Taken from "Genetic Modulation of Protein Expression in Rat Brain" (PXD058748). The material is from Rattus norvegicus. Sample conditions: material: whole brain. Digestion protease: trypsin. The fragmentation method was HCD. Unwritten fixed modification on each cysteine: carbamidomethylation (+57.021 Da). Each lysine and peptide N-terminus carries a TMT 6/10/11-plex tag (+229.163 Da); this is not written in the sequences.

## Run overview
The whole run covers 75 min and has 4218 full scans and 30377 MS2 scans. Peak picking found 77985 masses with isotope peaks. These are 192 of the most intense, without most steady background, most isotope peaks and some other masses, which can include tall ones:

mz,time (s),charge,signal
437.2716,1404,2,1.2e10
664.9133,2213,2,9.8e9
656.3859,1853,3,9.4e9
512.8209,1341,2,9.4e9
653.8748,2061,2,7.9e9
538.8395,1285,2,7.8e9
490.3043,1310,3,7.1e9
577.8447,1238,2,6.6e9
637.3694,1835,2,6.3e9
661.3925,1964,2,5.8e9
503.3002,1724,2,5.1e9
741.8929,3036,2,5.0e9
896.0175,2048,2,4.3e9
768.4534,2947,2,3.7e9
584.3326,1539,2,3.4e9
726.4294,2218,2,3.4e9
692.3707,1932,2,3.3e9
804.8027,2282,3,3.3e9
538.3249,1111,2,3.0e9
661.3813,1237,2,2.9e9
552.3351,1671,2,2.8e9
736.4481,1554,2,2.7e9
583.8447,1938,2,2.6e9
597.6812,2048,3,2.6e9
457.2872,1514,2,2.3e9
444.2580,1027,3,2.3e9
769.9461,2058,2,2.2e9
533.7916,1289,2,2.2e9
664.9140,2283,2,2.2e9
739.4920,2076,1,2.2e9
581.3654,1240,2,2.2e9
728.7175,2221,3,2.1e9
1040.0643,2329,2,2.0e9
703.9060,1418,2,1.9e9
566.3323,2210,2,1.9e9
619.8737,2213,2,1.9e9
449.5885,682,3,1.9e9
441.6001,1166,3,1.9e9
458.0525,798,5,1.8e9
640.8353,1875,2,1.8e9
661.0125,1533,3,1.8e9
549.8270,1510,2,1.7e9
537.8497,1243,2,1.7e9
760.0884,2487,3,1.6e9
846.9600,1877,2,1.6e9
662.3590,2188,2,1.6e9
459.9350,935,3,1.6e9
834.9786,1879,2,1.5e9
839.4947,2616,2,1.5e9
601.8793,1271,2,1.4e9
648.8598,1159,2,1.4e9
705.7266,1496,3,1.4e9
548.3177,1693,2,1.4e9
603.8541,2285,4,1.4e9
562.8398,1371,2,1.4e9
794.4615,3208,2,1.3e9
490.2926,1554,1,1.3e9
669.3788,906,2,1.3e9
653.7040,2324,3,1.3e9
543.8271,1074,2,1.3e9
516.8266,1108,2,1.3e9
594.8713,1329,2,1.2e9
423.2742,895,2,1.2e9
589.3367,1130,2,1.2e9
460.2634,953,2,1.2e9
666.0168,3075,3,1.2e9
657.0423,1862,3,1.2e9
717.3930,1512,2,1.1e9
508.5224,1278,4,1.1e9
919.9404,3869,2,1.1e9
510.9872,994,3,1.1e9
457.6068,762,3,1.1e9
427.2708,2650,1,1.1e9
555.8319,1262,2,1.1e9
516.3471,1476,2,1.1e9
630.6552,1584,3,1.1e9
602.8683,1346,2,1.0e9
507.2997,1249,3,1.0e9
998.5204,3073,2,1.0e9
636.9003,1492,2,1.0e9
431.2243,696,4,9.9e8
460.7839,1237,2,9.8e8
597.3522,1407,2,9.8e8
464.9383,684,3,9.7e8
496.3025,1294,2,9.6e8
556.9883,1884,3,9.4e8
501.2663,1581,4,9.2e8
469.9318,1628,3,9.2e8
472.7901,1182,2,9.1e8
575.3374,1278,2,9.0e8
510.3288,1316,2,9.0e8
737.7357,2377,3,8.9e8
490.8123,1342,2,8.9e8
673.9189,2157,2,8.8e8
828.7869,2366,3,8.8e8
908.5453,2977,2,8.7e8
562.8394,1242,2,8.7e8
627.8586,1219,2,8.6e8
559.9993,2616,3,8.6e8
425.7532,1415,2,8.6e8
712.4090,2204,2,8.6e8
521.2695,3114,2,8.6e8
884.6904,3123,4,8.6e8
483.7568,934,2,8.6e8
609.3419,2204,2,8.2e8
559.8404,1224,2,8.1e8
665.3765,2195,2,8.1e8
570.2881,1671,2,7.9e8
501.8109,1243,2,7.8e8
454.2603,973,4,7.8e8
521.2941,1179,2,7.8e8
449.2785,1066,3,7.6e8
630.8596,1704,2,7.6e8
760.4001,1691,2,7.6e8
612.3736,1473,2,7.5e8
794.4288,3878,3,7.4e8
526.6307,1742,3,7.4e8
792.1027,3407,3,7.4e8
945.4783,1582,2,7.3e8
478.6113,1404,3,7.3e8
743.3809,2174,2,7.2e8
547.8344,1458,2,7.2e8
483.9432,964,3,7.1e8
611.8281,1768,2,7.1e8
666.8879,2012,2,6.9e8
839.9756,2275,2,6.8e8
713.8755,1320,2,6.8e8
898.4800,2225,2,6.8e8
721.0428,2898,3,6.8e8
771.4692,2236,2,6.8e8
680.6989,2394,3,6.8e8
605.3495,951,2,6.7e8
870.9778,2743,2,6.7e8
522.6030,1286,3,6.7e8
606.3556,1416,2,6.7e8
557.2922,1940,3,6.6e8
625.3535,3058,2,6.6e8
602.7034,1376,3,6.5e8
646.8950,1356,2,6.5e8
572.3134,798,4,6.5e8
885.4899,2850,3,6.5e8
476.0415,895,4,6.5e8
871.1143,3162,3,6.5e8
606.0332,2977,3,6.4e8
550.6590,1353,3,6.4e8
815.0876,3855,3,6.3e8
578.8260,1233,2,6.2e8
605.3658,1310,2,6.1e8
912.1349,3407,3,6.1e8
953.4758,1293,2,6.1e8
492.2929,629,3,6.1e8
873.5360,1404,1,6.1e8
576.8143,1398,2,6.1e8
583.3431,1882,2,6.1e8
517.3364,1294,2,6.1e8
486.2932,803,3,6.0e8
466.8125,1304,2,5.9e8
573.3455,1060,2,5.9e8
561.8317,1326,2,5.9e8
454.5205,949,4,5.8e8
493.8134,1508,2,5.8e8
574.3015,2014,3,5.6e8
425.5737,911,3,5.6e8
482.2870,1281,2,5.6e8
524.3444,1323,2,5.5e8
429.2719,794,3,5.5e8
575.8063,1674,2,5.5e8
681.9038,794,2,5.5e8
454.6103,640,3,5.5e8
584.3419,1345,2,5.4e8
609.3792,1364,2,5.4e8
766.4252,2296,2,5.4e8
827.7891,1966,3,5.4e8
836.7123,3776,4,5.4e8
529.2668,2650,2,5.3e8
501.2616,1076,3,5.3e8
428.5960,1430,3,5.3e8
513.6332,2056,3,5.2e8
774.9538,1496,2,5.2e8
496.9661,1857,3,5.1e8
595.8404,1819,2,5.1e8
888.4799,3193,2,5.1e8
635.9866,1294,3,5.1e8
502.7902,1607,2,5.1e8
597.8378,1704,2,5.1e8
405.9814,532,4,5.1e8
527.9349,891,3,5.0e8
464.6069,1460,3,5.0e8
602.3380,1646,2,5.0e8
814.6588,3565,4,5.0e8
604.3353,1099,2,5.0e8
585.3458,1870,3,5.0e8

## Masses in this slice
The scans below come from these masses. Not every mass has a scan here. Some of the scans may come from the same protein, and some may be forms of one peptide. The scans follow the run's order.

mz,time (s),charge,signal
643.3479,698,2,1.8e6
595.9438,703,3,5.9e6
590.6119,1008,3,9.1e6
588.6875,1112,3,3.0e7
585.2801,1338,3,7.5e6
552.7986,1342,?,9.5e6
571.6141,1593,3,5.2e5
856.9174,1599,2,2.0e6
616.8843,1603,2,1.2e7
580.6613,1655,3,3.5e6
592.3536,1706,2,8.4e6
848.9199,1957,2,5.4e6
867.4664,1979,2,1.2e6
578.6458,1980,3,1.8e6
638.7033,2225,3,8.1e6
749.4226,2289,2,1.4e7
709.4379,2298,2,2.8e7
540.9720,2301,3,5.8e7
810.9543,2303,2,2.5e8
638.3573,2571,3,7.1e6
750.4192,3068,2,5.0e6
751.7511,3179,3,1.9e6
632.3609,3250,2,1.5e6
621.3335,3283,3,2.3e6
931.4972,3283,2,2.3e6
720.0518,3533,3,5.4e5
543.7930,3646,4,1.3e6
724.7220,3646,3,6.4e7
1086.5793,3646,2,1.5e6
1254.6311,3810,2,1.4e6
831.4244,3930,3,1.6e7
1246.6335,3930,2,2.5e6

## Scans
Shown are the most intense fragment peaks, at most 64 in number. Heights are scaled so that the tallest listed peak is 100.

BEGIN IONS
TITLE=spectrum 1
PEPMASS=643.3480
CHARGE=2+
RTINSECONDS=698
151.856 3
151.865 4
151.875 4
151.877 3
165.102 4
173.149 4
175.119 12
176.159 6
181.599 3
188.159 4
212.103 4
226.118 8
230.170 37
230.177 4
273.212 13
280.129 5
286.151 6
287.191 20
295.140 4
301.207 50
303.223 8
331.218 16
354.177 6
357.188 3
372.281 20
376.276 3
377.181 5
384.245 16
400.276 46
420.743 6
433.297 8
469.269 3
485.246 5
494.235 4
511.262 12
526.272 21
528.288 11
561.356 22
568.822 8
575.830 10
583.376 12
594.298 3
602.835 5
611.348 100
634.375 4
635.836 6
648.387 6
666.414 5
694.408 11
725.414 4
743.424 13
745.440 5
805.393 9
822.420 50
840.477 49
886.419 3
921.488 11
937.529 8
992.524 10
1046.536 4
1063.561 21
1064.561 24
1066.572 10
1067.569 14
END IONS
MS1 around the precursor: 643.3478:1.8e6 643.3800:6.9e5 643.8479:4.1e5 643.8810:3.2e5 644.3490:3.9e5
Fragment matches: 175.119 y1 +R, 528.288 y4 +PQQ, 886.419 y7 +PNM(+15.99), 301.207 b1 +A, 400.276 b2 +V, 286.151 y2-NH3, 511.262 y4-NH3, 822.420 y7-CH4SO, 921.488 y8-CH4SO, 694.408 b5-CH4SO, 273.212 a1, 372.281 a2, 611.348 prec-CH4SO 2+, 354.177 internal-PQQ, 230.170 intact tag
ID: AVPNM(+15.99)PQQR
Assignment confidence: 0.98

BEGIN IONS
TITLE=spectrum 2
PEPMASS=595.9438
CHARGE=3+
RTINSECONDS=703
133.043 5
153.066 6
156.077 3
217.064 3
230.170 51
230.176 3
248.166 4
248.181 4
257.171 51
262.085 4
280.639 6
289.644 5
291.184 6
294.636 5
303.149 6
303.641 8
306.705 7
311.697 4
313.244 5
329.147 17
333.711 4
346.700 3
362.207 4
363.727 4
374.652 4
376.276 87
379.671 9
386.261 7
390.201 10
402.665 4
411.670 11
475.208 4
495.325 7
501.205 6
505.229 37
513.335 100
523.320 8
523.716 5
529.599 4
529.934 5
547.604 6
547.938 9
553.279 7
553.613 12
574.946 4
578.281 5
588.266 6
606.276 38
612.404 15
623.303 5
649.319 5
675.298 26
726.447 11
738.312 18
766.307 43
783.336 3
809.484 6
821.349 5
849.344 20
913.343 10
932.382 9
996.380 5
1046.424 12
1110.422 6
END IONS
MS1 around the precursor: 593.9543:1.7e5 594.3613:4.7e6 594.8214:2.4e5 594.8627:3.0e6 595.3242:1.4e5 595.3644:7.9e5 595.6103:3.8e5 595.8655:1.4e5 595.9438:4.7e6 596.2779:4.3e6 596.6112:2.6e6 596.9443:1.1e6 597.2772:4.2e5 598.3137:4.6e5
Fragment matches: 376.276 y1 +K, 513.335 y2 +H, 257.171 y2 2+, 612.404 y3 +V, 306.705 y3 2+, 726.447 y4 +N, 363.727 y4 2+, 390.201 b1 +C, 505.229 b2 +D, 606.276 b3 +T, 766.307 b4 +C, 913.343 b5 +M(+15.99), 495.325 y2-H2O, 809.484 y5-CH4SO, 588.266 b3-H2O, 849.344 b5-CH4SO, 996.380 b6-CH4SO, 1110.422 b7-CH4SO, 362.207 a1, 578.281 a3, 738.312 a4, 262.085 internal-TC, 133.043 imm. C(cam), 230.170 intact tag
ID: CDTCM(+15.99)M(+15.99)NVHK
Assignment confidence: 0.99

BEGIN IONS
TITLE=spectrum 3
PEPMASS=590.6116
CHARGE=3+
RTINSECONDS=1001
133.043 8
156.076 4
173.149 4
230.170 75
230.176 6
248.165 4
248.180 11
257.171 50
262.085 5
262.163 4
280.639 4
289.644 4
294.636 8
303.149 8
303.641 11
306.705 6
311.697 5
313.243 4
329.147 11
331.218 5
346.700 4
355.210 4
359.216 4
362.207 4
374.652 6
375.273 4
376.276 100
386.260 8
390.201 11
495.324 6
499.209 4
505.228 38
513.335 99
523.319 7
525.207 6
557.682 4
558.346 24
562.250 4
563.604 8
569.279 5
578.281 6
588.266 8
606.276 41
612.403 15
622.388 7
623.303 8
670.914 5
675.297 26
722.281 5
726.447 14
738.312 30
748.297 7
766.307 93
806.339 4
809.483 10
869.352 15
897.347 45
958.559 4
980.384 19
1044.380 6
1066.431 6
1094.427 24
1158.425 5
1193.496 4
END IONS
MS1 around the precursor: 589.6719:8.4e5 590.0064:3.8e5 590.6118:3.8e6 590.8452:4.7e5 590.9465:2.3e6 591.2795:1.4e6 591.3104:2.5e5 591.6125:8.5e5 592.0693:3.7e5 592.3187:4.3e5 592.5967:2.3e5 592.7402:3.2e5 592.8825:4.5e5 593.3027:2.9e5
Against scan 2, this peptide measures about 16.00 Da lighter. The peaks in common include that scan's b3, b4, y1, y2, y2 2+, y3, y3 2+ and y4. Shifted by that mass: scan 2's b5 to 897.347.
Fragment matches: 376.276 y1 +K, 513.335 y2 +H, 257.171 y2 2+, 612.403 y3 +V, 306.705 y3 2+, 726.447 y4 +N, 390.201 b1 +C, 505.228 b2 +D, 606.276 b3 +T, 766.307 b4 +C, 897.347 b5 +M, 1044.380 b6 +M(+15.99), 1158.425 b7 +N, 495.324 y2-H2O, 355.210 y4-NH3 2+, 809.483 y5-CH4SO, 588.266 b3-H2O, 748.297 b4-H2O, 980.384 b6-CH4SO, 1094.427 b7-CH4SO, 1193.496 b8-CH4SO, 362.207 a1, 578.281 a3, 738.312 a4, 869.352 a5, 569.279 prec-CH4SO 3+, 262.085 internal-TC, 133.043 imm. C(cam), 230.170 intact tag
ID: CDTCMM(+15.99)NVHK
Assignment confidence: 0.95

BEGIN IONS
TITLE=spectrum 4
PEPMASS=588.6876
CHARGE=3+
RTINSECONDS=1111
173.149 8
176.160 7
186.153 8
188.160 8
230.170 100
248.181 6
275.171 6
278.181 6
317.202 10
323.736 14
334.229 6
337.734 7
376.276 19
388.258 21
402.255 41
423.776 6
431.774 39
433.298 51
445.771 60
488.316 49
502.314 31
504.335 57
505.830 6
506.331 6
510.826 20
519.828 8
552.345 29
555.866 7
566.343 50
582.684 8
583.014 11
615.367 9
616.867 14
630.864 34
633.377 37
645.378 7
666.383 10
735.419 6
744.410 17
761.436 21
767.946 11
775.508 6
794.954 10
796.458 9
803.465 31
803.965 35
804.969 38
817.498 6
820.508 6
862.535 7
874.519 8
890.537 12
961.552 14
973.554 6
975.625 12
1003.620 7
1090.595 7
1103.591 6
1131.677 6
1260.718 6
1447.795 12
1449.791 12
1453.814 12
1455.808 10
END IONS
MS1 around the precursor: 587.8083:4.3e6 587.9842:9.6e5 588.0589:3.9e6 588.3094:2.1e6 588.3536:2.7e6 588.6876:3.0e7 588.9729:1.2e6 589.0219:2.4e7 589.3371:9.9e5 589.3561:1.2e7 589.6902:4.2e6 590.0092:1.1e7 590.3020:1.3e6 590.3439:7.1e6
Fragment matches: 376.276 y1 +K, 433.298 y2 +G, 504.335 y3 +A, 633.377 y4 +E, 761.436 y5 +Q, 874.519 y6 +L, 961.552 y7 +S, 1090.595 y8 +E, 317.202 b1 +S, 337.734 b2 2+ +K, 402.255 b3 2+ +E, 890.537 b4 +S, 445.771 b4 2+, 1003.620 b5 +L, 502.314 b5 2+, 1131.677 b6 +Q, 566.343 b6 2+, 1260.718 b7 +E, 630.864 b7 2+, 666.383 b8 2+ +A, 615.367 y4-H2O, 744.410 y5-NH3, 775.508 a3, 862.535 a4, 975.625 a5, 582.684 prec-H2O 3+, 583.014 prec-NH3 3+, 230.170 intact tag
ID: SKESLQEAGK
Assignment confidence: 0.99

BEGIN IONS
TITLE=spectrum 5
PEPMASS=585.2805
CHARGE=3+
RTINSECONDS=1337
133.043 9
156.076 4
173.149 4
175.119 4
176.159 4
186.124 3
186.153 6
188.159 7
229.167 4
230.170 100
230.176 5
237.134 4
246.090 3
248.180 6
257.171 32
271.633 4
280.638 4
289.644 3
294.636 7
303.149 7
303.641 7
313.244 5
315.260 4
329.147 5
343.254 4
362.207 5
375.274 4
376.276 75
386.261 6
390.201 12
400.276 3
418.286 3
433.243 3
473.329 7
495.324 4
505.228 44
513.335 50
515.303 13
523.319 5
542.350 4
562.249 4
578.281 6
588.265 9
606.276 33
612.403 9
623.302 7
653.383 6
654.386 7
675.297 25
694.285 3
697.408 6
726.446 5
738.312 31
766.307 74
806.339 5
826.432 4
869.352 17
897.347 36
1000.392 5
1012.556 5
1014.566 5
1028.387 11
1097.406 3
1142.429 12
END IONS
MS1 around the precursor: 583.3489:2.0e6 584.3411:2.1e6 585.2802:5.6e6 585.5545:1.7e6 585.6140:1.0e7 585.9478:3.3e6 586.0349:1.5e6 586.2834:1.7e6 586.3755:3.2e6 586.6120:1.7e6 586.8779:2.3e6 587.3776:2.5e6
Compared with scan 3, the neutral mass is about 15.99 Da lighter. The peaks in common include that scan's b3, b4, b5, y1, y2, y2 2+, y3 and y4. Shifted by that mass: scan 3's b6 to 1028.387, b7 to 1142.429.
Fragment matches: 376.276 y1 +K, 513.335 y2 +H, 257.171 y2 2+, 612.403 y3 +V, 726.446 y4 +N, 390.201 b1 +C, 505.228 b2 +D, 606.276 b3 +T, 766.307 b4 +C, 897.347 b5 +M, 1028.387 b6 +M, 1142.429 b7 +N, 495.324 y2-H2O, 588.265 b3-H2O, 362.207 a1, 578.281 a3, 738.312 a4, 869.352 a5, 1000.392 a6, 237.134 internal-VH, 246.090 internal-MN, 133.043 imm. C(cam), 230.170 intact tag
ID: CDTCMMNVHK
Assignment confidence: 0.99

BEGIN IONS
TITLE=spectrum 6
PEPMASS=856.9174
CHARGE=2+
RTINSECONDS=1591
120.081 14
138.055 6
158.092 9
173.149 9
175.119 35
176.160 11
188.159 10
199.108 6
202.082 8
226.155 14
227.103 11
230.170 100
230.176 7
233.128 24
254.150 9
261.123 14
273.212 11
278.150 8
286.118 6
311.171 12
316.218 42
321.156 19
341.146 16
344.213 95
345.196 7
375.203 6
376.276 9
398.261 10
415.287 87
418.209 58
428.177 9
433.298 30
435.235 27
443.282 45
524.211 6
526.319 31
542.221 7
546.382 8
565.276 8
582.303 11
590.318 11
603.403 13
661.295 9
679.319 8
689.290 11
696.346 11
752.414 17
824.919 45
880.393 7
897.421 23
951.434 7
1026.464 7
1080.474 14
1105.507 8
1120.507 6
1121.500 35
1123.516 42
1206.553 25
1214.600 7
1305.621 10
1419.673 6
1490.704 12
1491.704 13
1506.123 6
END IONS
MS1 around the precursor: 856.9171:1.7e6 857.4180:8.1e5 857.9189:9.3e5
Fragment matches: 175.119 y1 +R, 435.235 y3 +PY, 582.303 y4 +F, 696.346 y5 +N, 897.421 y7 +NS, 1026.464 y8 +E, 1123.516 y9 +P, 344.213 b1 +N, 443.282 b2 +V, 590.318 b3 +M(+15.99), 158.092 y1-NH3, 321.156 y2-NH3, 418.209 y3-NH3, 565.276 y4-NH3, 679.319 y5-NH3, 880.393 y7-NH3, 1105.507 y9-H2O, 1206.553 y10-CH4SO, 1305.621 y11-CH4SO, 526.319 b3-CH4SO, 752.414 b5-CH4SO, 1214.600 b9-CH4SO, 316.218 a1, 415.287 a2, 824.919 prec-CH4SO 2+, 199.108 internal-PE-CO, 202.082 internal-NS, 227.103 internal-PE, 233.128 internal-PY-CO, 261.123 internal-PY, 341.146 internal-PEN, 428.177 internal-PENS, 542.221 internal-PENSN, 689.290 internal-PENSNF, 120.081 imm. F, 230.170 intact tag
ID: NVM(+15.99)PENSNFPYR
Assignment confidence: 0.99

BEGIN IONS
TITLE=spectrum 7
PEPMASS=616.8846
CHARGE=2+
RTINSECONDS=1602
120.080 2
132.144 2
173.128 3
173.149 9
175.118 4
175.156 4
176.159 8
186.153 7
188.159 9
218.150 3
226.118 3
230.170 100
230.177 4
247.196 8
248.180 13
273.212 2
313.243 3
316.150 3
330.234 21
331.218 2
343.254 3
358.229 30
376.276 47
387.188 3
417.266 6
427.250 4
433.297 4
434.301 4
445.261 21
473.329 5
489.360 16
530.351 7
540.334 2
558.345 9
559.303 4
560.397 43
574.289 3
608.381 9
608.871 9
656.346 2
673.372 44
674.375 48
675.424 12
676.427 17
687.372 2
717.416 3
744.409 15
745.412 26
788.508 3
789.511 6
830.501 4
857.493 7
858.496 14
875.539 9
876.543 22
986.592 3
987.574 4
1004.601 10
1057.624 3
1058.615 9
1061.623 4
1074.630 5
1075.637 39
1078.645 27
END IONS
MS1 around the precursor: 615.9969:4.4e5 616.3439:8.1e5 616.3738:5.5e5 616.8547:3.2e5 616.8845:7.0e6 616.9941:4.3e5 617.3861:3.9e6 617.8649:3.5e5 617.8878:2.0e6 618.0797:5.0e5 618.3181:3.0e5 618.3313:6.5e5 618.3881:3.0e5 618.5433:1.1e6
Fragment matches: 376.276 y1 +K, 489.360 y2 +L, 560.397 y3 +A, 675.424 y4 +D, 788.508 y5 +I, 875.539 y6 +S, 358.229 b1 +Q, 445.261 b2 +S, 558.345 b3 +I, 673.372 b4 +D, 744.409 b5 +A, 857.493 b6 +L, 427.250 b2-H2O, 540.334 b3-H2O, 656.346 b4-NH3, 330.234 a1, 417.266 a2, 530.351 a3, 316.150 internal-SID, 387.188 internal-SIDA, 230.170 intact tag
ID: QSIDALK
Assignment confidence: 0.99

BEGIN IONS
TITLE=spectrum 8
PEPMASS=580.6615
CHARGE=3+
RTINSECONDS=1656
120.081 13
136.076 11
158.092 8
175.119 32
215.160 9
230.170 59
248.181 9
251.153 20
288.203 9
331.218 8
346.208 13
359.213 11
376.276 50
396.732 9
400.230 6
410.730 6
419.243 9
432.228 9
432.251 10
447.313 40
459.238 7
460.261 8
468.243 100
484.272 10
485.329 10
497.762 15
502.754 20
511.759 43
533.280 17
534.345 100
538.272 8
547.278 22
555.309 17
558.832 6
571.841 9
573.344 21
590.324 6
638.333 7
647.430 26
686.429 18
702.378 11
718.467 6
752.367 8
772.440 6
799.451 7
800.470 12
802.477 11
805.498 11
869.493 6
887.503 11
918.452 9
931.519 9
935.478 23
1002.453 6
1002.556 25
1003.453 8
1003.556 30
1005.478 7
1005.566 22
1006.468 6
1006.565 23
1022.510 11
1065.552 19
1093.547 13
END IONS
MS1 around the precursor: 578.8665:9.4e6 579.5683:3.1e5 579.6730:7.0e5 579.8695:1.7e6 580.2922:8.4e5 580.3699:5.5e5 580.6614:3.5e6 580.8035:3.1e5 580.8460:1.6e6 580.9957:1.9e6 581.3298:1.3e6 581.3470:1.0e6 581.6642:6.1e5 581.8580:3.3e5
Fragment matches: 376.276 y1 +K, 447.313 y2 +A, 534.345 y3 +S, 647.430 y4 +L, 718.467 y5 +A, 805.498 y6 +S, 251.153 b2 2+ +RD, 410.730 b5 2+ +AFT, 935.478 b6 +D, 468.243 b6 2+, 1022.510 b7 +S, 511.759 b7 2+, 1093.547 b8 +A, 547.278 b8 2+, 1003.556 y8-H2O, 484.272 b2-NH3, 555.309 b3-NH3, 702.378 b4-NH3, 918.452 b6-NH3, 459.238 b6-H2O 2+, 1005.478 b7-NH3, 502.754 b7-H2O 2+, 538.272 b8-H2O 2+, 638.333 b10-H2O 2+, 1065.552 a8, 120.081 imm. F, 230.170 intact tag
ID: RDAFTDSALSAK
Assignment confidence: 0.99

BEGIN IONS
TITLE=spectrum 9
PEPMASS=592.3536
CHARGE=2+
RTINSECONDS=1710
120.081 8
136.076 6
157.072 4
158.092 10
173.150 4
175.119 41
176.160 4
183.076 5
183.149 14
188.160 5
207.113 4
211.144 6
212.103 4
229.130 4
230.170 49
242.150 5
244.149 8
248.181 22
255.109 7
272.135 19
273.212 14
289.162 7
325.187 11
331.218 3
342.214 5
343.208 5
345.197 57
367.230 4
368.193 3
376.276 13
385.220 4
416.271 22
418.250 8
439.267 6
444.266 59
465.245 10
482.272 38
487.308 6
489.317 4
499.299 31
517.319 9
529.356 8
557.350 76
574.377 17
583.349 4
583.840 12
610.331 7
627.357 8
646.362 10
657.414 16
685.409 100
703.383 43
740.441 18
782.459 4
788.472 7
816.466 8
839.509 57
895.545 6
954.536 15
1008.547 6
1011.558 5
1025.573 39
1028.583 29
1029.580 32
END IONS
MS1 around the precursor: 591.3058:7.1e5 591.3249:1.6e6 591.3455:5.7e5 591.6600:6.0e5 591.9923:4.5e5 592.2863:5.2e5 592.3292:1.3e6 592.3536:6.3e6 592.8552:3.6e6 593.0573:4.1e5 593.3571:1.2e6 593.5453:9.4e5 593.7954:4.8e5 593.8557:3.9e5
Fragment matches: 175.119 y1 +R, 289.162 y2 +N, 499.299 y4 +PL, 627.357 y5 +Q, 740.441 y6 +L, 839.509 y7 +V, 345.197 b1 +D, 444.266 b2 +V, 557.350 b3 +L, 685.409 b4 +Q, 782.459 b5 +P, 895.545 b6 +L, 158.092 y1-NH3, 272.135 y2-NH3, 385.220 y3-NH3, 482.272 y4-NH3, 610.331 y5-NH3, 416.271 a2, 529.356 a3, 657.414 a4, 583.349 prec-H2O 2+, 583.840 prec-NH3 2+, 183.149 internal-PL-CO, 211.144 internal-PL, 242.150 internal-LQ, 325.187 internal-PLN, 230.170 intact tag
ID: DVLQPLNR
Assignment confidence: 0.99

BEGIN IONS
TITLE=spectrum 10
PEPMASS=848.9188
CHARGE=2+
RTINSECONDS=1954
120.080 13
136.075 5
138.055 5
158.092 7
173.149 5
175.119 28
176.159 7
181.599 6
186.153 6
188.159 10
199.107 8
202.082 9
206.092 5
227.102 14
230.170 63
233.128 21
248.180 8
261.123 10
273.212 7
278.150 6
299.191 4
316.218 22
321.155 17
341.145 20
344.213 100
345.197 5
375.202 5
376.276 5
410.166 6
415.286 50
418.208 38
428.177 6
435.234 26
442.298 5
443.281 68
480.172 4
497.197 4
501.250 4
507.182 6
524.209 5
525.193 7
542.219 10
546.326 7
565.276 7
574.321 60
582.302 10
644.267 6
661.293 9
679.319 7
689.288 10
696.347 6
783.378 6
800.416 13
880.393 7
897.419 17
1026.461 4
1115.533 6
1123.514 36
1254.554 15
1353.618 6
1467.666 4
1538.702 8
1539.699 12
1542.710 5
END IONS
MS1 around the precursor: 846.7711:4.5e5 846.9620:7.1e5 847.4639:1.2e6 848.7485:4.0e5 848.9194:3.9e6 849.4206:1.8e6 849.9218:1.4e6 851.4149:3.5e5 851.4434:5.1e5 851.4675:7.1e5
Compared with scan 6, the neutral mass is about 16.00 Da lighter. Shared peaks include that scan's b2, y1, y3, y4, y5, y7, y8 and y9. Shifted by that mass: that scan's b3 to 574.321.
Fragment matches: 175.119 y1 +R, 435.234 y3 +PY, 582.302 y4 +F, 696.347 y5 +N, 783.378 y6 +S, 897.419 y7 +N, 1026.461 y8 +E, 1123.514 y9 +P, 1254.554 y10 +M, 1353.618 y11 +V, 344.213 b1 +N, 443.281 b2 +V, 574.321 b3 +M, 800.416 b5 +PE, 1115.533 b8 +NSN, 158.092 y1-NH3, 321.155 y2-NH3, 418.208 y3-NH3, 565.276 y4-NH3, 679.319 y5-NH3, 880.393 y7-NH3, 316.218 a1, 415.286 a2, 546.326 a3, 199.107 internal-PE-CO, 202.082 internal-NS, 227.102 internal-PE, 233.128 internal-PY-CO, 261.123 internal-PY, 341.145 internal-PEN, 428.177 internal-PENS, 542.219 internal-PENSN, 689.288 internal-PENSNF, 120.080 imm. F, 136.075 imm. Y, 230.170 intact tag
ID: NVMPENSNFPYR
Assignment confidence: 0.99

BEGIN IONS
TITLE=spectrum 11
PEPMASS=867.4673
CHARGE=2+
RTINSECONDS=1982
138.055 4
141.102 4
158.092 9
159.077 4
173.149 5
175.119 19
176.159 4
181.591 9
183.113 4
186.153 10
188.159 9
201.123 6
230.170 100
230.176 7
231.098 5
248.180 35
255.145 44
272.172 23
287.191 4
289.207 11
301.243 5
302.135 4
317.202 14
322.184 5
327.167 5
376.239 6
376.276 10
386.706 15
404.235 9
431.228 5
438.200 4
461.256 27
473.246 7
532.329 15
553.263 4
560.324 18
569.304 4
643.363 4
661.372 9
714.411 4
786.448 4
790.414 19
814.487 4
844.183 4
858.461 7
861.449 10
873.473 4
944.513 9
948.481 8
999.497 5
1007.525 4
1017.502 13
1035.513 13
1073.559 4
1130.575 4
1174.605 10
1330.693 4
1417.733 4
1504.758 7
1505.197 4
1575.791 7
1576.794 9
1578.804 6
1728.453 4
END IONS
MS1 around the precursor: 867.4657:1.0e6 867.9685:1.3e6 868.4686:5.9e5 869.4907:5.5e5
Fragment matches: 175.119 y1 +R, 272.172 y2 +P, 473.246 y5 +GGS, 786.448 y8 +SLL, 873.473 y9 +S, 944.513 y10 +A, 1073.559 y11 +E, 1174.605 y12 +T, 1330.693 y14 +GV, 1417.733 y15 +S, 317.202 b1 +S, 404.235 b2 +S, 461.256 b3 +G, 560.324 b4 +V, 661.372 b5 +T, 790.414 b6 +E, 861.449 b7 +A, 948.481 b8 +S, 1035.513 b9 +S, 158.092 y1-NH3, 255.145 y2-NH3, 569.304 y6-NH3, 643.363 b5-H2O, 1017.502 b9-H2O, 289.207 a1, 376.239 a2, 532.329 a4, 1007.525 a9, 858.461 prec-H2O 2+, 159.077 internal-AS, 183.113 internal-VT-H2O, 201.123 internal-VT, 231.098 internal-TE, 302.135 internal-TEA, 230.170 intact tag
ID: SSGVTEASSLLGGSPR
Assignment confidence: 0.99

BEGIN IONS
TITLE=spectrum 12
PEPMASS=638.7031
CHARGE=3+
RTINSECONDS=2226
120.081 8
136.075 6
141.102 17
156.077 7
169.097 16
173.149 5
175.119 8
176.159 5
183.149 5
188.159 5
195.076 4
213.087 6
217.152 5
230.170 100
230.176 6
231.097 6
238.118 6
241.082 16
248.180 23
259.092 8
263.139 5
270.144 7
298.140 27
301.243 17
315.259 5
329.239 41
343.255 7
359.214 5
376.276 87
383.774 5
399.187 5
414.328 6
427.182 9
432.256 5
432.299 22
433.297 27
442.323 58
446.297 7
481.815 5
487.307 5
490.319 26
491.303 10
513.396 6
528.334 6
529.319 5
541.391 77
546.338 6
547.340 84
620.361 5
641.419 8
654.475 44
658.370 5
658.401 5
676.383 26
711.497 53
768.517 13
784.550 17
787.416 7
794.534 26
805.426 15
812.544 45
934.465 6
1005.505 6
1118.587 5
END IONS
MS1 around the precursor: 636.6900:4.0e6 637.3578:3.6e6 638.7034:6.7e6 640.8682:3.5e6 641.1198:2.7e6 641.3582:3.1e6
Fragment matches: 376.276 y1 +K, 433.297 y2 +G, 217.152 y2 2+, 490.319 y3 +G, 547.340 y4 +G, 676.383 y5 +E, 805.426 y6 +E, 934.465 y7 +E, 1005.505 y8 +A, 329.239 b1 +V, 442.323 b2 +I, 541.391 b3 +V, 654.475 b4 +L, 711.497 b5 +G, 812.544 b6 +T, 658.370 y5-H2O, 787.416 y6-H2O, 794.534 b6-H2O, 301.243 a1, 414.328 a2, 513.396 a3, 784.550 a6, 141.102 internal-PA-CO, 169.097 internal-PA, 231.097 internal-EE-CO, 241.082 internal-EE-H2O, 259.092 internal-EE, 270.144 internal-TPA, 298.140 internal-PAE, 399.187 internal-TPAE, 427.182 internal-PAEE, 230.170 intact tag
ID: VIVLGTPAEEEGGGK
Assignment confidence: 0.99

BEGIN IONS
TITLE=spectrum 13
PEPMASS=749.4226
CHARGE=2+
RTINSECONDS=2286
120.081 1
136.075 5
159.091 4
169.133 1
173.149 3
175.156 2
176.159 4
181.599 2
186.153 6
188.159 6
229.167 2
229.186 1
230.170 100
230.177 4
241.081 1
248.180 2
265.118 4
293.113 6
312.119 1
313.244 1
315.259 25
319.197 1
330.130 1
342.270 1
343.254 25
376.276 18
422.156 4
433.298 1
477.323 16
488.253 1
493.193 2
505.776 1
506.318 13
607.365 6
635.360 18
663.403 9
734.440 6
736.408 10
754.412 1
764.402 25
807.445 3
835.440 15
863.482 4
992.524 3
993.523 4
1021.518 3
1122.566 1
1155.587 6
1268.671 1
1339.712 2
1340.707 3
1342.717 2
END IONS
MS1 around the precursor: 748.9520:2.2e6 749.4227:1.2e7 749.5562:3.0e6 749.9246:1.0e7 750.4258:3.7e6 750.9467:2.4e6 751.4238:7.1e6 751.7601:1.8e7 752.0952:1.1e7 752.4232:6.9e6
Fragment matches: 376.276 y1 +K, 477.323 y2 +T, 663.403 y3 +W, 734.440 y4 +A, 863.482 y5 +E, 992.524 y6 +E, 1155.587 y7 +Y, 343.254 b1 +I, 506.318 b2 +Y, 635.360 b3 +E, 764.402 b4 +E, 835.440 b5 +A, 1021.518 b6 +W, 1122.566 b7 +T, 488.253 y6-NH3 2+, 315.259 a1, 607.365 a3, 736.408 a4, 807.445 a5, 993.523 a6, 265.118 internal-YE-CO, 293.113 internal-YE, 312.119 internal-EEA-H2O, 330.130 internal-EEA, 422.156 internal-YEE, 493.193 internal-YEEA, 136.075 imm. Y, 159.091 imm. W, 230.170 intact tag
ID: IYEEAWTK
Assignment confidence: 0.99

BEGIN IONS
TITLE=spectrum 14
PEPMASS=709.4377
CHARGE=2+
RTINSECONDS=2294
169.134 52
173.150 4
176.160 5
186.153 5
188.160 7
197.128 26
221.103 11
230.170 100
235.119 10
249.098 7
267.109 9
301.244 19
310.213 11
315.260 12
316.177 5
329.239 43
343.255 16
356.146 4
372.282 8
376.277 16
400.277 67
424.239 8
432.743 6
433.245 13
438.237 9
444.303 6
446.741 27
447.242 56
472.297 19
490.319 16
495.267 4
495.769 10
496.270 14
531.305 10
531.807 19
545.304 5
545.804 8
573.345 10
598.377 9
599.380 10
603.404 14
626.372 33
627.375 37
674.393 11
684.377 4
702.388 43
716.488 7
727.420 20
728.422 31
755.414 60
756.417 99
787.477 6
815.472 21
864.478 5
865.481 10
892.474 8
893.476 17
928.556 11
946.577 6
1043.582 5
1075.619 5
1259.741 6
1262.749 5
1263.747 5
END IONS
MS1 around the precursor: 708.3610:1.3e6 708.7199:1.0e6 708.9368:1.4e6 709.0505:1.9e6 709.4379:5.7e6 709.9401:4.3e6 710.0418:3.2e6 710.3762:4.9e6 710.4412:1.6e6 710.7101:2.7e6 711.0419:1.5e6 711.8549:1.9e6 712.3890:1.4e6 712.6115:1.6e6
Fragment matches: 376.277 y1 +K, 490.319 y2 +N, 603.404 y3 +L, 716.488 y4 +I, 946.577 y6 +TE, 1075.619 y7 +E, 343.255 b1 +L, 472.297 b2 +E, 573.345 b3 +T, 702.388 b4 +E, 815.472 b5 +I, 928.556 b6 +L, 684.377 b4-H2O, 315.260 a1, 444.303 a2, 674.393 a4, 787.477 a5, 230.170 intact tag
ID: LETEILNK
Assignment confidence: 0.99

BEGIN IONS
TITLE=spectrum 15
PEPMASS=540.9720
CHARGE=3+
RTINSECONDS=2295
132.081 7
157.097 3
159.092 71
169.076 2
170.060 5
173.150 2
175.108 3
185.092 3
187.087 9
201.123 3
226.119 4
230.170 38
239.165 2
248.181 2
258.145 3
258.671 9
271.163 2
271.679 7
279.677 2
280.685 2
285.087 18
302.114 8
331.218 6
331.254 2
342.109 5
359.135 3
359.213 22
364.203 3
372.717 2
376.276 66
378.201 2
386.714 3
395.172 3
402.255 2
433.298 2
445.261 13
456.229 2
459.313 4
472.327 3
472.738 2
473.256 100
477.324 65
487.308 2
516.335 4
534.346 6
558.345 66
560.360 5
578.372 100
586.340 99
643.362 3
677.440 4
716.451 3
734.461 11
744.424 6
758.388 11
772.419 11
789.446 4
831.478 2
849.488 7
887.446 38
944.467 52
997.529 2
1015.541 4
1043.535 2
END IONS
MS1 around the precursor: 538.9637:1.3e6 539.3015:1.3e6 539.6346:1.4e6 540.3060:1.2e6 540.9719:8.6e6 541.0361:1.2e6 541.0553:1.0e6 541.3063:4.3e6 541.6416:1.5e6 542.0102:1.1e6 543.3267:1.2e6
Fragment matches: 376.276 y1 +K, 477.324 y2 +T, 239.165 y2 2+, 578.372 y3 +T, 677.440 y4 +V, 734.461 y5 +G, 849.488 y6 +D, 359.213 b1 +E, 473.256 b2 +N, 586.340 b3 +I, 772.419 b4 +W, 887.446 b5 +D, 944.467 b6 +G, 1043.535 b7 +V, 459.313 y2-H2O, 560.360 y3-H2O, 280.685 y3-H2O 2+, 716.451 y5-H2O, 831.478 y6-H2O, 456.229 b2-NH3, 331.218 a1, 445.261 a2, 558.345 a3, 744.424 a4, 1015.541 a7, 157.097 internal-GV, 201.123 internal-VT, 258.145 internal-GVT, 302.114 internal-WD, 359.135 internal-WDG, 159.092 imm. W, 230.170 intact tag
ID: ENIWDGVTTK
Assignment confidence: 0.99

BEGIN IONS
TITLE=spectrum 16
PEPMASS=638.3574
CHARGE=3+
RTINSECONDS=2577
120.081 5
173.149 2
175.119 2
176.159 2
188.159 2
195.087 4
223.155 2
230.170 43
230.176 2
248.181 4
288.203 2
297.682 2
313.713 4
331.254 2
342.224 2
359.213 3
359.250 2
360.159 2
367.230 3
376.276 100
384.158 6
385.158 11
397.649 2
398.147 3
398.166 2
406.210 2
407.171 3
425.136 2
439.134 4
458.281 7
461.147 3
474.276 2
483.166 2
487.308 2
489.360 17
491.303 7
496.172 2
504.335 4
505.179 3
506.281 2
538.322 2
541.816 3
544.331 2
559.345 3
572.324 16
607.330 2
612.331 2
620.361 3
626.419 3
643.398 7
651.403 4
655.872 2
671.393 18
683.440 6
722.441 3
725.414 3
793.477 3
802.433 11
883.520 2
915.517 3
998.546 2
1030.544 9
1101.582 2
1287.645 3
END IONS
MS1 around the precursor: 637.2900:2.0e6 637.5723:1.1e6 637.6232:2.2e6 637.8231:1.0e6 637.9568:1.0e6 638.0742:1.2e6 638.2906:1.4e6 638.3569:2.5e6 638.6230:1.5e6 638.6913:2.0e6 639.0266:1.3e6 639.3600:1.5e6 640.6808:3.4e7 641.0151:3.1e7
Fragment matches: 376.276 y1 +K, 489.360 y2 +I, 626.419 y3 +H, 313.713 y3 2+, 683.440 y4 +G, 342.224 y4 2+, 883.520 y6 +AE, 998.546 y7 +D, 458.281 b2 +LD, 572.324 b3 +N, 671.393 b4 +V, 802.433 b5 +M, 915.517 b6 +L, 1030.544 b7 +D, 1101.582 b8 +A, 1287.645 b10 +EG, 359.250 y1-NH3, 544.331 a3, 643.398 a4, 195.087 internal-GH, 360.159 internal-MLD, 230.170 intact tag
ID: LDNVMLDAEGHIK
Assignment confidence: 0.99

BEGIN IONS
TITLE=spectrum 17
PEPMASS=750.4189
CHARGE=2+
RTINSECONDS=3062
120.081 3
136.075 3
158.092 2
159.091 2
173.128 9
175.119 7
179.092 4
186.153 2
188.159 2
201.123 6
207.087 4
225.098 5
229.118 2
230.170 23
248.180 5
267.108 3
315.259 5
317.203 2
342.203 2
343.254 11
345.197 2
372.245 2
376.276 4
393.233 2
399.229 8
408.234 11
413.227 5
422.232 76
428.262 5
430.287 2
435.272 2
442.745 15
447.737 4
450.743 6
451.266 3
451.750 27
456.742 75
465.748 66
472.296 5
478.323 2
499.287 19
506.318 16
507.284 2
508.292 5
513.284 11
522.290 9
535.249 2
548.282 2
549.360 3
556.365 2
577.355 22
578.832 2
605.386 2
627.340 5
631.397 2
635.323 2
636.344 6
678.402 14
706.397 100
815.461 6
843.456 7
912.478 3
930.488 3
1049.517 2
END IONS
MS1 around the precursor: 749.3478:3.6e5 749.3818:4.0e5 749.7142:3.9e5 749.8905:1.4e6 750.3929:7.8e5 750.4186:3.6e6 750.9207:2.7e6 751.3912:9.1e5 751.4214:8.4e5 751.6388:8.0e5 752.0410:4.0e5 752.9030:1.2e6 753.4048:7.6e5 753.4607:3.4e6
Fragment matches: 343.254 b1 +L, 506.318 b2 +Y, 577.355 b3 +A, 706.397 b4 +E, 843.456 b5 +H, 422.232 b5 2+, 930.488 b6 +S, 465.748 b6 2+, 522.290 b7 2+ +L, 578.832 b8 2+ +L, 636.344 b9 2+ +D, 413.227 b5-H2O 2+, 912.478 b6-H2O, 456.742 b6-H2O 2+, 513.284 b7-H2O 2+, 627.340 b9-H2O 2+, 315.259 a1, 478.323 a2, 549.360 a3, 678.402 a4, 815.461 a5, 173.128 internal-SL-CO, 201.123 internal-SL, 207.087 internal-HS-H2O, 225.098 internal-HS, 229.118 internal-LD, 267.108 internal-EH, 342.203 internal-LLD, 451.266 internal-HSLL, 136.075 imm. Y, 230.170 intact tag
ID: LYAEHSLLDLP
Assignment confidence: 0.98

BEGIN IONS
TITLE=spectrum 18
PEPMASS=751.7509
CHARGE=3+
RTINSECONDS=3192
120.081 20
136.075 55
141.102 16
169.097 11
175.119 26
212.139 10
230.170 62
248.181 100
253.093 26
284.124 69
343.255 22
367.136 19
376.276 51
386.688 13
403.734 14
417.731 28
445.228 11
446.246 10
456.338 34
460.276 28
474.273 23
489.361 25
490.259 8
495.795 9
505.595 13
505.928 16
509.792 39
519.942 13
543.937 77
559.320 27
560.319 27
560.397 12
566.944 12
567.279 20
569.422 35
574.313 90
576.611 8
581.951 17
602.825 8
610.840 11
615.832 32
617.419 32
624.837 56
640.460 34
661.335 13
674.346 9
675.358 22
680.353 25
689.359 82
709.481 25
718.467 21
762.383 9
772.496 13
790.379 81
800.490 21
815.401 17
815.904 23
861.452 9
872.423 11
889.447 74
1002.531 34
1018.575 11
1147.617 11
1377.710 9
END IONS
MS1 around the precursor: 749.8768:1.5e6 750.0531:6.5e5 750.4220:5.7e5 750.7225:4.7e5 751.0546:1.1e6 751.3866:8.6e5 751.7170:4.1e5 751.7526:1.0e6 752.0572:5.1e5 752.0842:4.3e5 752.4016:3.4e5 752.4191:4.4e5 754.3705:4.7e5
Fragment matches: 376.276 y1 +K, 489.361 y2 +I, 560.397 y3 +A, 617.419 y4 +G, 718.467 y5 +T, 446.246 b2 +TD, 661.335 b4 +NT, 790.379 b5 +E, 889.447 b6 +V, 1002.531 b7 +L, 872.423 b6-NH3, 762.383 a5, 861.452 a6, 120.081 imm. F, 230.170 intact tag
ID: TDNTEVLLSADFTGAIK
Assignment confidence: 0.99
Likely also present: ILIACLYEENEDGEVVR (3+, m/z 751.05): 175.119 y1, 456.338 b2, 559.320 y5, 569.422 b3, 640.460 b4, 674.346 y6, 800.490 b5

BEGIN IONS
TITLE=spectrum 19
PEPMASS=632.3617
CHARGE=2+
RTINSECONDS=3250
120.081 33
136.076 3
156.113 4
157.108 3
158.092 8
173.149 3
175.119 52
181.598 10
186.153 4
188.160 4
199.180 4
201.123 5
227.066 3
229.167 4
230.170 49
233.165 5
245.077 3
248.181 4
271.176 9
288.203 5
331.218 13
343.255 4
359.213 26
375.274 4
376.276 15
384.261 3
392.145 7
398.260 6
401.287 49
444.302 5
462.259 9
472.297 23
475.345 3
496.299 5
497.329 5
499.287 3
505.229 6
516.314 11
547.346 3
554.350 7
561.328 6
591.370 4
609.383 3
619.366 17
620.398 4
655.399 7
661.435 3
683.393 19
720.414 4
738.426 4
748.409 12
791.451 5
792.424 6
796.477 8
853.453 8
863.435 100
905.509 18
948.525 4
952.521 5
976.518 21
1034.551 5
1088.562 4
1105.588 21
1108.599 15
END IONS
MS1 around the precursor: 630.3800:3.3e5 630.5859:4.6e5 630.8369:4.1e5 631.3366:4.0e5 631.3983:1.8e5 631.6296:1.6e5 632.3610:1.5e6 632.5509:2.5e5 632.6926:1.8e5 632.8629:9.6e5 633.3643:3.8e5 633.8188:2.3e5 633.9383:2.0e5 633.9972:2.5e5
Fragment matches: 175.119 y1 +R, 288.203 y2 +L, 401.287 y3 +L, 516.314 y4 +D, 792.424 y6 +FE, 905.509 y7 +L, 359.213 b1 +E, 472.297 b2 +L, 619.366 b3 +F, 748.409 b4 +E, 863.435 b5 +D, 976.518 b6 +L, 157.108 y1-H2O, 158.092 y1-NH3, 271.176 y2-NH3, 384.261 y3-NH3, 499.287 y4-NH3, 331.218 a1, 444.302 a2, 591.370 a3, 720.414 a4, 948.525 a6, 227.066 internal-ED-H2O, 245.077 internal-ED, 392.145 internal-FED, 505.229 internal-LFED, 120.081 imm. F, 230.170 intact tag
ID: ELFEDLLR
Assignment confidence: 0.99

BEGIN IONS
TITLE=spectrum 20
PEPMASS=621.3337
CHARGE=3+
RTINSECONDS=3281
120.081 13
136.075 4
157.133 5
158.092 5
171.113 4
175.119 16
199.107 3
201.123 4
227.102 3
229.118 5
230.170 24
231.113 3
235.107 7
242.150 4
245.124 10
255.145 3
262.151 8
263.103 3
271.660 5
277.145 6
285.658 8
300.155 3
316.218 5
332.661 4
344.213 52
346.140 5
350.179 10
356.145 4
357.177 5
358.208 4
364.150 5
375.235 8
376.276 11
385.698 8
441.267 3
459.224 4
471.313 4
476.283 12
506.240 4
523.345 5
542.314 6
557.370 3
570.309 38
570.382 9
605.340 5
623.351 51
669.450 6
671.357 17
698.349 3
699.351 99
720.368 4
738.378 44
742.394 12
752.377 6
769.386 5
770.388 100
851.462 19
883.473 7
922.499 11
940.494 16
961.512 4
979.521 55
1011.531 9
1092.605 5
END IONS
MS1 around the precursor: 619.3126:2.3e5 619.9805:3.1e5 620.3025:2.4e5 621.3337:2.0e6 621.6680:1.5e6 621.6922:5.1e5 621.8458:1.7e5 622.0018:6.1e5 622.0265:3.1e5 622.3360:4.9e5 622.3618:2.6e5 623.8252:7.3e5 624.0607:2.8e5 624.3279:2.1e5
Fragment matches: 175.119 y1 +R, 262.151 y2 +S, 375.235 y3 +L, 476.283 y4 +T, 623.351 y5 +F, 738.378 y6 +D, 851.462 y7 +L, 922.499 y8 +A, 979.521 y9 +G, 1092.605 y10 +I, 344.213 b1 +N, 441.267 b2 +P, 570.309 b3 +E, 699.351 b4 +E, 770.388 b5 +A, 883.473 b6 +I, 940.494 b7 +G, 1011.531 b8 +A, 158.092 y1-NH3, 245.124 y2-NH3, 358.208 y3-NH3, 605.340 y5-H2O, 720.368 y6-H2O, 961.512 y9-H2O, 752.377 b5-H2O, 316.218 a1, 542.314 a3, 671.357 a4, 742.394 a5, 171.113 internal-IG, 199.107 internal-PE-CO, 201.123 internal-LS, 227.102 internal-PE, 229.118 internal-LD, 235.107 internal-DF-CO, 242.150 internal-AIG, 263.103 internal-DF, 300.155 internal-ALD, 346.140 internal-DFT-H2O, 356.145 internal-PEE, 357.177 internal-GALD, 364.150 internal-DFT, 120.081 imm. F, 230.170 intact tag
ID: NPEEAIGALDFTLSR
Assignment confidence: 0.99

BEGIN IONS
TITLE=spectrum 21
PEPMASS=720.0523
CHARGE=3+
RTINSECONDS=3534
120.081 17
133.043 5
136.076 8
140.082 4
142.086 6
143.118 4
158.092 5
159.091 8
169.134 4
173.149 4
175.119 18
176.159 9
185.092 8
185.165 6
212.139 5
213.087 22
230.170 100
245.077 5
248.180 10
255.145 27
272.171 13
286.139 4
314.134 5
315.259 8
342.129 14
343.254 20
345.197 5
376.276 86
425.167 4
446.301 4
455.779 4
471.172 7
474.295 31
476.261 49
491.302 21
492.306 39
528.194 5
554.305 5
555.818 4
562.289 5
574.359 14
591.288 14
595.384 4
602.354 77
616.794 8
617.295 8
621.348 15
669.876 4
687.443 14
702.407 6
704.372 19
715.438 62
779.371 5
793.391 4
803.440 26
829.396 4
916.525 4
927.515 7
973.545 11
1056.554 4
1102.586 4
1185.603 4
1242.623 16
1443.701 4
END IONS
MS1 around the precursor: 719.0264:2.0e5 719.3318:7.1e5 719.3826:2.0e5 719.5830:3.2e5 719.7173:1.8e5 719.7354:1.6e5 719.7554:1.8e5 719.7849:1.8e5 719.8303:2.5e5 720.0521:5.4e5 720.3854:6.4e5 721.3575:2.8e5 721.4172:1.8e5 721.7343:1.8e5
Fragment matches: 175.119 y1 +R, 272.171 y2 +P, 476.261 y4 +GF, 591.288 y5 +D, 704.372 y6 +I, 803.440 y7 +V, 916.525 y8 +I, 973.545 y9 +G, 1102.586 y10 +E, 1443.701 y13 +PDE, 562.289 y15 3+ +QI, 343.254 b1 +L, 474.295 b2 +M, 602.354 b3 +Q, 715.438 b4 +I, 927.515 b6 +PD, 1056.554 b7 +E, 1185.603 b8 +E, 1242.623 b9 +G, 158.092 y1-NH3, 255.145 y2-NH3, 315.259 a1, 446.301 a2, 574.359 a3, 687.443 a4, 185.092 internal-PD-CO, 213.087 internal-PD, 245.077 internal-DE, 286.139 internal-IDG, 342.129 internal-PDE, 471.172 internal-PDEE, 528.194 internal-PDEEG, 120.081 imm. F, 230.170 intact tag
ID: LMQIPDEEGIVIDGFPR
Assignment confidence: 0.99

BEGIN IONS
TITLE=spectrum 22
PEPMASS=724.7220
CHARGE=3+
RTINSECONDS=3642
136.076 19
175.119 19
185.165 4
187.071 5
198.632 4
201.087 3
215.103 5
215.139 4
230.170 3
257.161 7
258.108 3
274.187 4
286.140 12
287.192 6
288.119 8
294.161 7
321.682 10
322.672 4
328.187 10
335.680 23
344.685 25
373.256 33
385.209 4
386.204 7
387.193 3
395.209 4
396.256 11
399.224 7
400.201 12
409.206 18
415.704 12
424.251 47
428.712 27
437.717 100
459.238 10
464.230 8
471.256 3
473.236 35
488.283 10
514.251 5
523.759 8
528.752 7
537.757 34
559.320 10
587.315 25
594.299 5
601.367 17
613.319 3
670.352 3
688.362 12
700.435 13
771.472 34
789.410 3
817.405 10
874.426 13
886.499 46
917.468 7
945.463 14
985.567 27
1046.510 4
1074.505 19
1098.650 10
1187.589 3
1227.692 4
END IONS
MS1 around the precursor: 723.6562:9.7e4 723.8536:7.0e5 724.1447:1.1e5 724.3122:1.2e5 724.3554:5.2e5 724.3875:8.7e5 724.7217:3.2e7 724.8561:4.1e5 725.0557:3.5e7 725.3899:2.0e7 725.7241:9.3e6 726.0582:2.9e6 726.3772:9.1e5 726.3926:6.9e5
Fragment matches: 175.119 y1 +R, 274.187 y2 +V, 373.256 y3 +V, 488.283 y4 +D, 601.367 y5 +L, 700.435 y6 +V, 771.472 y7 +A, 886.499 y8 +D, 985.567 y9 +V, 1098.650 y10 +L, 1227.692 y11 +E, 287.192 b1 +G, 424.251 b2 +H, 587.315 b3 +Y, 294.161 b3 2+, 688.362 b4 +T, 344.685 b4 2+, 817.405 b5 +E, 409.206 b5 2+, 874.426 b6 +G, 437.717 b6 2+, 945.463 b7 +A, 473.236 b7 2+, 1074.505 b8 +E, 537.757 b8 2+, 1187.589 b9 +L, 594.299 b9 2+, 257.161 y2-NH3, 471.256 y4-NH3, 670.352 b4-H2O, 335.680 b4-H2O 2+, 400.201 b5-H2O 2+, 428.712 b6-H2O 2+, 464.230 b7-H2O 2+, 528.752 b8-H2O 2+, 396.256 a2, 559.320 a3, 789.410 a5, 917.468 a7, 1046.510 a8, 187.071 internal-EG, 201.087 internal-AE, 215.103 internal-VD, 258.108 internal-EGA, 286.140 internal-VDA, 288.119 internal-TEG, 328.187 internal-LVD, 385.209 internal-VDAV, 399.224 internal-LVDA, 136.076 imm. Y, 230.170 intact tag
ID: GHYTEGAELVDAVLDVVR
Assignment confidence: 0.99

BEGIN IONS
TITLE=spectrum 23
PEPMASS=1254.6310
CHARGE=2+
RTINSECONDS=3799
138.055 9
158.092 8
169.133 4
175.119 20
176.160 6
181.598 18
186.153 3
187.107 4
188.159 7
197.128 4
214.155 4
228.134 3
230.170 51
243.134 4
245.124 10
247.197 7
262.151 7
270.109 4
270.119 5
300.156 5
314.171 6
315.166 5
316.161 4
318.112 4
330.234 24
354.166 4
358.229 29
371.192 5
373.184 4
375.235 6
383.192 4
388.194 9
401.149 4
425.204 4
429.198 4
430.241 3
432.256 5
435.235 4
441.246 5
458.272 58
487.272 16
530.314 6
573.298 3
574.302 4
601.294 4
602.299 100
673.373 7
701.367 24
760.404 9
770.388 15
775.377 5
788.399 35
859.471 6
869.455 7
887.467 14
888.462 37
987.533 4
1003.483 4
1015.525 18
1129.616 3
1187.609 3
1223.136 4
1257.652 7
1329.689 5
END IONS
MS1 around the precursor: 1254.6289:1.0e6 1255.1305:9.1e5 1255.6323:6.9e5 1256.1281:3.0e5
Fragment matches: 175.119 y1 +R, 262.151 y2 +S, 375.235 y3 +L, 358.229 b1 +Q, 487.272 b2 +E, 602.299 b3 +D, 701.367 b4 +V, 788.399 b5 +S, 887.467 b6 +V, 1015.525 b7 +Q, 1257.652 b9 +LE, 158.092 y1-NH3, 245.124 y2-NH3, 775.377 y7-CH4SO, 888.462 y8-CH4SO, 1003.483 y9-CH4SO, 1187.609 y11-CH4SO, 770.388 b5-H2O, 869.455 b6-H2O, 330.234 a1, 574.302 a3, 673.373 a4, 760.404 a5, 859.471 a6, 987.533 a7, 187.107 internal-VS, 228.134 internal-VQ, 243.134 internal-LE, 300.156 internal-ALD, 314.171 internal-LEA, 315.166 internal-SVQ, 318.112 internal-ADM, 371.192 internal-QLE, 429.198 internal-EALD, 230.170 intact tag
ID: QEDVSVQLEALDIM(+15.99)ADMLSR
Assignment confidence: 0.75
Alternative assignments: QEDVSVQLEALDIMADM(+15.99)LSR [0.20]
Too few site-determining ions to place the modification firmly.

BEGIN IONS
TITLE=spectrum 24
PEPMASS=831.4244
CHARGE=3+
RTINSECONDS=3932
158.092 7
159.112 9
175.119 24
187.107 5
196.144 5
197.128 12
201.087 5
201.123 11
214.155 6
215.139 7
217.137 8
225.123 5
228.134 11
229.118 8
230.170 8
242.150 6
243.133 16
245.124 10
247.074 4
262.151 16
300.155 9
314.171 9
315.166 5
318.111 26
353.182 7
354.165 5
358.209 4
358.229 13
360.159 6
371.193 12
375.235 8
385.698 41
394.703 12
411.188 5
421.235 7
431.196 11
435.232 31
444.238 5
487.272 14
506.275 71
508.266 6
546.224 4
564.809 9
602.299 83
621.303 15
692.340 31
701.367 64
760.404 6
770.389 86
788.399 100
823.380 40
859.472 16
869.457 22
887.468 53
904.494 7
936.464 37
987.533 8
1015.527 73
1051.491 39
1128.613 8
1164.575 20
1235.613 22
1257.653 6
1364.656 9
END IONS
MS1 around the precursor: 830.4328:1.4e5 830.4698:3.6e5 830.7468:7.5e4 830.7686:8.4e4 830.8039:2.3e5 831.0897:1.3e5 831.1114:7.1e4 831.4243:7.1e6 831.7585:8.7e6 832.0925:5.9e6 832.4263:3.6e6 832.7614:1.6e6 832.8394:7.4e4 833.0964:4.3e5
Fragment matches: 175.119 y1 +R, 262.151 y2 +S, 375.235 y3 +L, 506.275 y4 +M, 621.303 y5 +D, 692.340 y6 +A, 823.380 y7 +M, 936.464 y8 +I, 1051.491 y9 +D, 1164.575 y10 +L, 1235.613 y11 +A, 1364.656 y12 +E, 358.229 b1 +Q, 487.272 b2 +E, 602.299 b3 +D, 701.367 b4 +V, 788.399 b5 +S, 887.468 b6 +V, 1015.527 b7 +Q, 1128.613 b8 +L, 1257.653 b9 +E, 158.092 y1-NH3, 245.124 y2-NH3, 358.209 y3-NH3, 770.389 b5-H2O, 869.457 b6-H2O, 760.404 a5, 859.472 a6, 987.533 a7, 159.112 internal-VS-CO, 187.107 internal-VS, 201.087 internal-EA, 201.123 internal-LS, 214.155 internal-QL-CO, 215.139 internal-LE-CO, 225.123 internal-LE-H2O, 228.134 internal-VQ, 229.118 internal-LD, 242.150 internal-QL, 243.133 internal-LE, 247.074 internal-DM, 300.155 internal-ALD, 314.171 internal-LEA, 315.166 internal-SVQ, 318.111 internal-MAD, 353.182 internal-QLE-H2O, 360.159 internal-DIM, 371.193 internal-QLE, 431.196 internal-DIMA, 230.170 intact tag
ID: QEDVSVQLEALDIMADMLSR
Assignment confidence: 0.99

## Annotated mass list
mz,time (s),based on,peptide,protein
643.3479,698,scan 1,AVPNM(+15.99)PQQR,Atxn2
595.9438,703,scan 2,CDTCM(+15.99)M(+15.99)NVHK,Prkcb
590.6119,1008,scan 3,CDTCMM(+15.99)NVHK,Prkcb
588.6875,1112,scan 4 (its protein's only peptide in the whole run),SKESLQEAGK,Slc16a1 (rests on one peptide)
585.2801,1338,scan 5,CDTCMMNVHK,Prkcb
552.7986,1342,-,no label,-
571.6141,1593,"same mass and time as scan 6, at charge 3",NVM(+15.99)PENSNFPYR,Ak5
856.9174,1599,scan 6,NVM(+15.99)PENSNFPYR,Ak5
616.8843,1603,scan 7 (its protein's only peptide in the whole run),QSIDALK,Eif5b (rests on one peptide)
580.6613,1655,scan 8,RDAFTDSALSAK,Atxn2
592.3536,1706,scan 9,DVLQPLNR,Sh3bp1
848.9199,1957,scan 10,NVMPENSNFPYR,Ak5
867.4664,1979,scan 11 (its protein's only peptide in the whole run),SSGVTEASSLLGGSPR,Ptpru (rests on one peptide)
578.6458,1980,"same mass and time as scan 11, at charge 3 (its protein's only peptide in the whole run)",SSGVTEASSLLGGSPR,Ptpru (rests on one peptide)
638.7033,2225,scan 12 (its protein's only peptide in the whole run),VIVLGTPAEEEGGGK,Pm20d2 (rests on one peptide)
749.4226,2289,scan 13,IYEEAWTK,Naa15
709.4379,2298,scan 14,LETEILNK,Wdr44
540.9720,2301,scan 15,ENIWDGVTTK,Prkcb
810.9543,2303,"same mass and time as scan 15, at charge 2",ENIWDGVTTK,Prkcb
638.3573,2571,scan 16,LDNVMLDAEGHIK,Prkcg
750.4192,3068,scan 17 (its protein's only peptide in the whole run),LYAEHSLLDLP,Cptp (rests on one peptide)
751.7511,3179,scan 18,TDNTEVLLSADFTGAIK,a variant or close relative of Wdr44
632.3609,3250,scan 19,ELFEDLLR,Spart
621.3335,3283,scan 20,NPEEAIGALDFTLSR,Sec16a
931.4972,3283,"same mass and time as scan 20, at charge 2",NPEEAIGALDFTLSR,Sec16a
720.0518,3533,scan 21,LMQIPDEEGIVIDGFPR,Ak5
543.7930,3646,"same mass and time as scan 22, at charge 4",GHYTEGAELVDAVLDVVR,a variant or close relative of Tubb4b
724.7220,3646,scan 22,GHYTEGAELVDAVLDVVR,a variant or close relative of Tubb4b
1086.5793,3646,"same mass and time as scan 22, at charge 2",GHYTEGAELVDAVLDVVR,a variant or close relative of Tubb4b
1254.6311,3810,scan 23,QEDVSVQLEALDIM(+15.99)ADMLSR (site uncertain),Cand1
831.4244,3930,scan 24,QEDVSVQLEALDIMADMLSR,Cand1
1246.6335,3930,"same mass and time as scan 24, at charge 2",QEDVSVQLEALDIMADMLSR,Cand1

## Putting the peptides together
- Scans 1 and 8: 2 peptides of Ataxin 2 (Atxn2, A0ABK0L9C3). These scans cover residues 451-462 and 1100-1108 of its 1354 residues.
- Scans 2, 3, 5 and 15: 2 peptides of Protein kinase C beta type (Prkcb, P68403). These scans cover residues 132-141 and 490-499 of its 671 residues.
- Scans 6, 10 and 21: 2 peptides of Adenylate kinase 5 (Ak5, A0A8I6GL77). These scans cover residues 138-149 and 262-278 of its 618 residues.
- Scans 14 and 18: 2 peptides of WD repeat-containing protein 44 (Wdr44, Q9R037) or of its close relatives.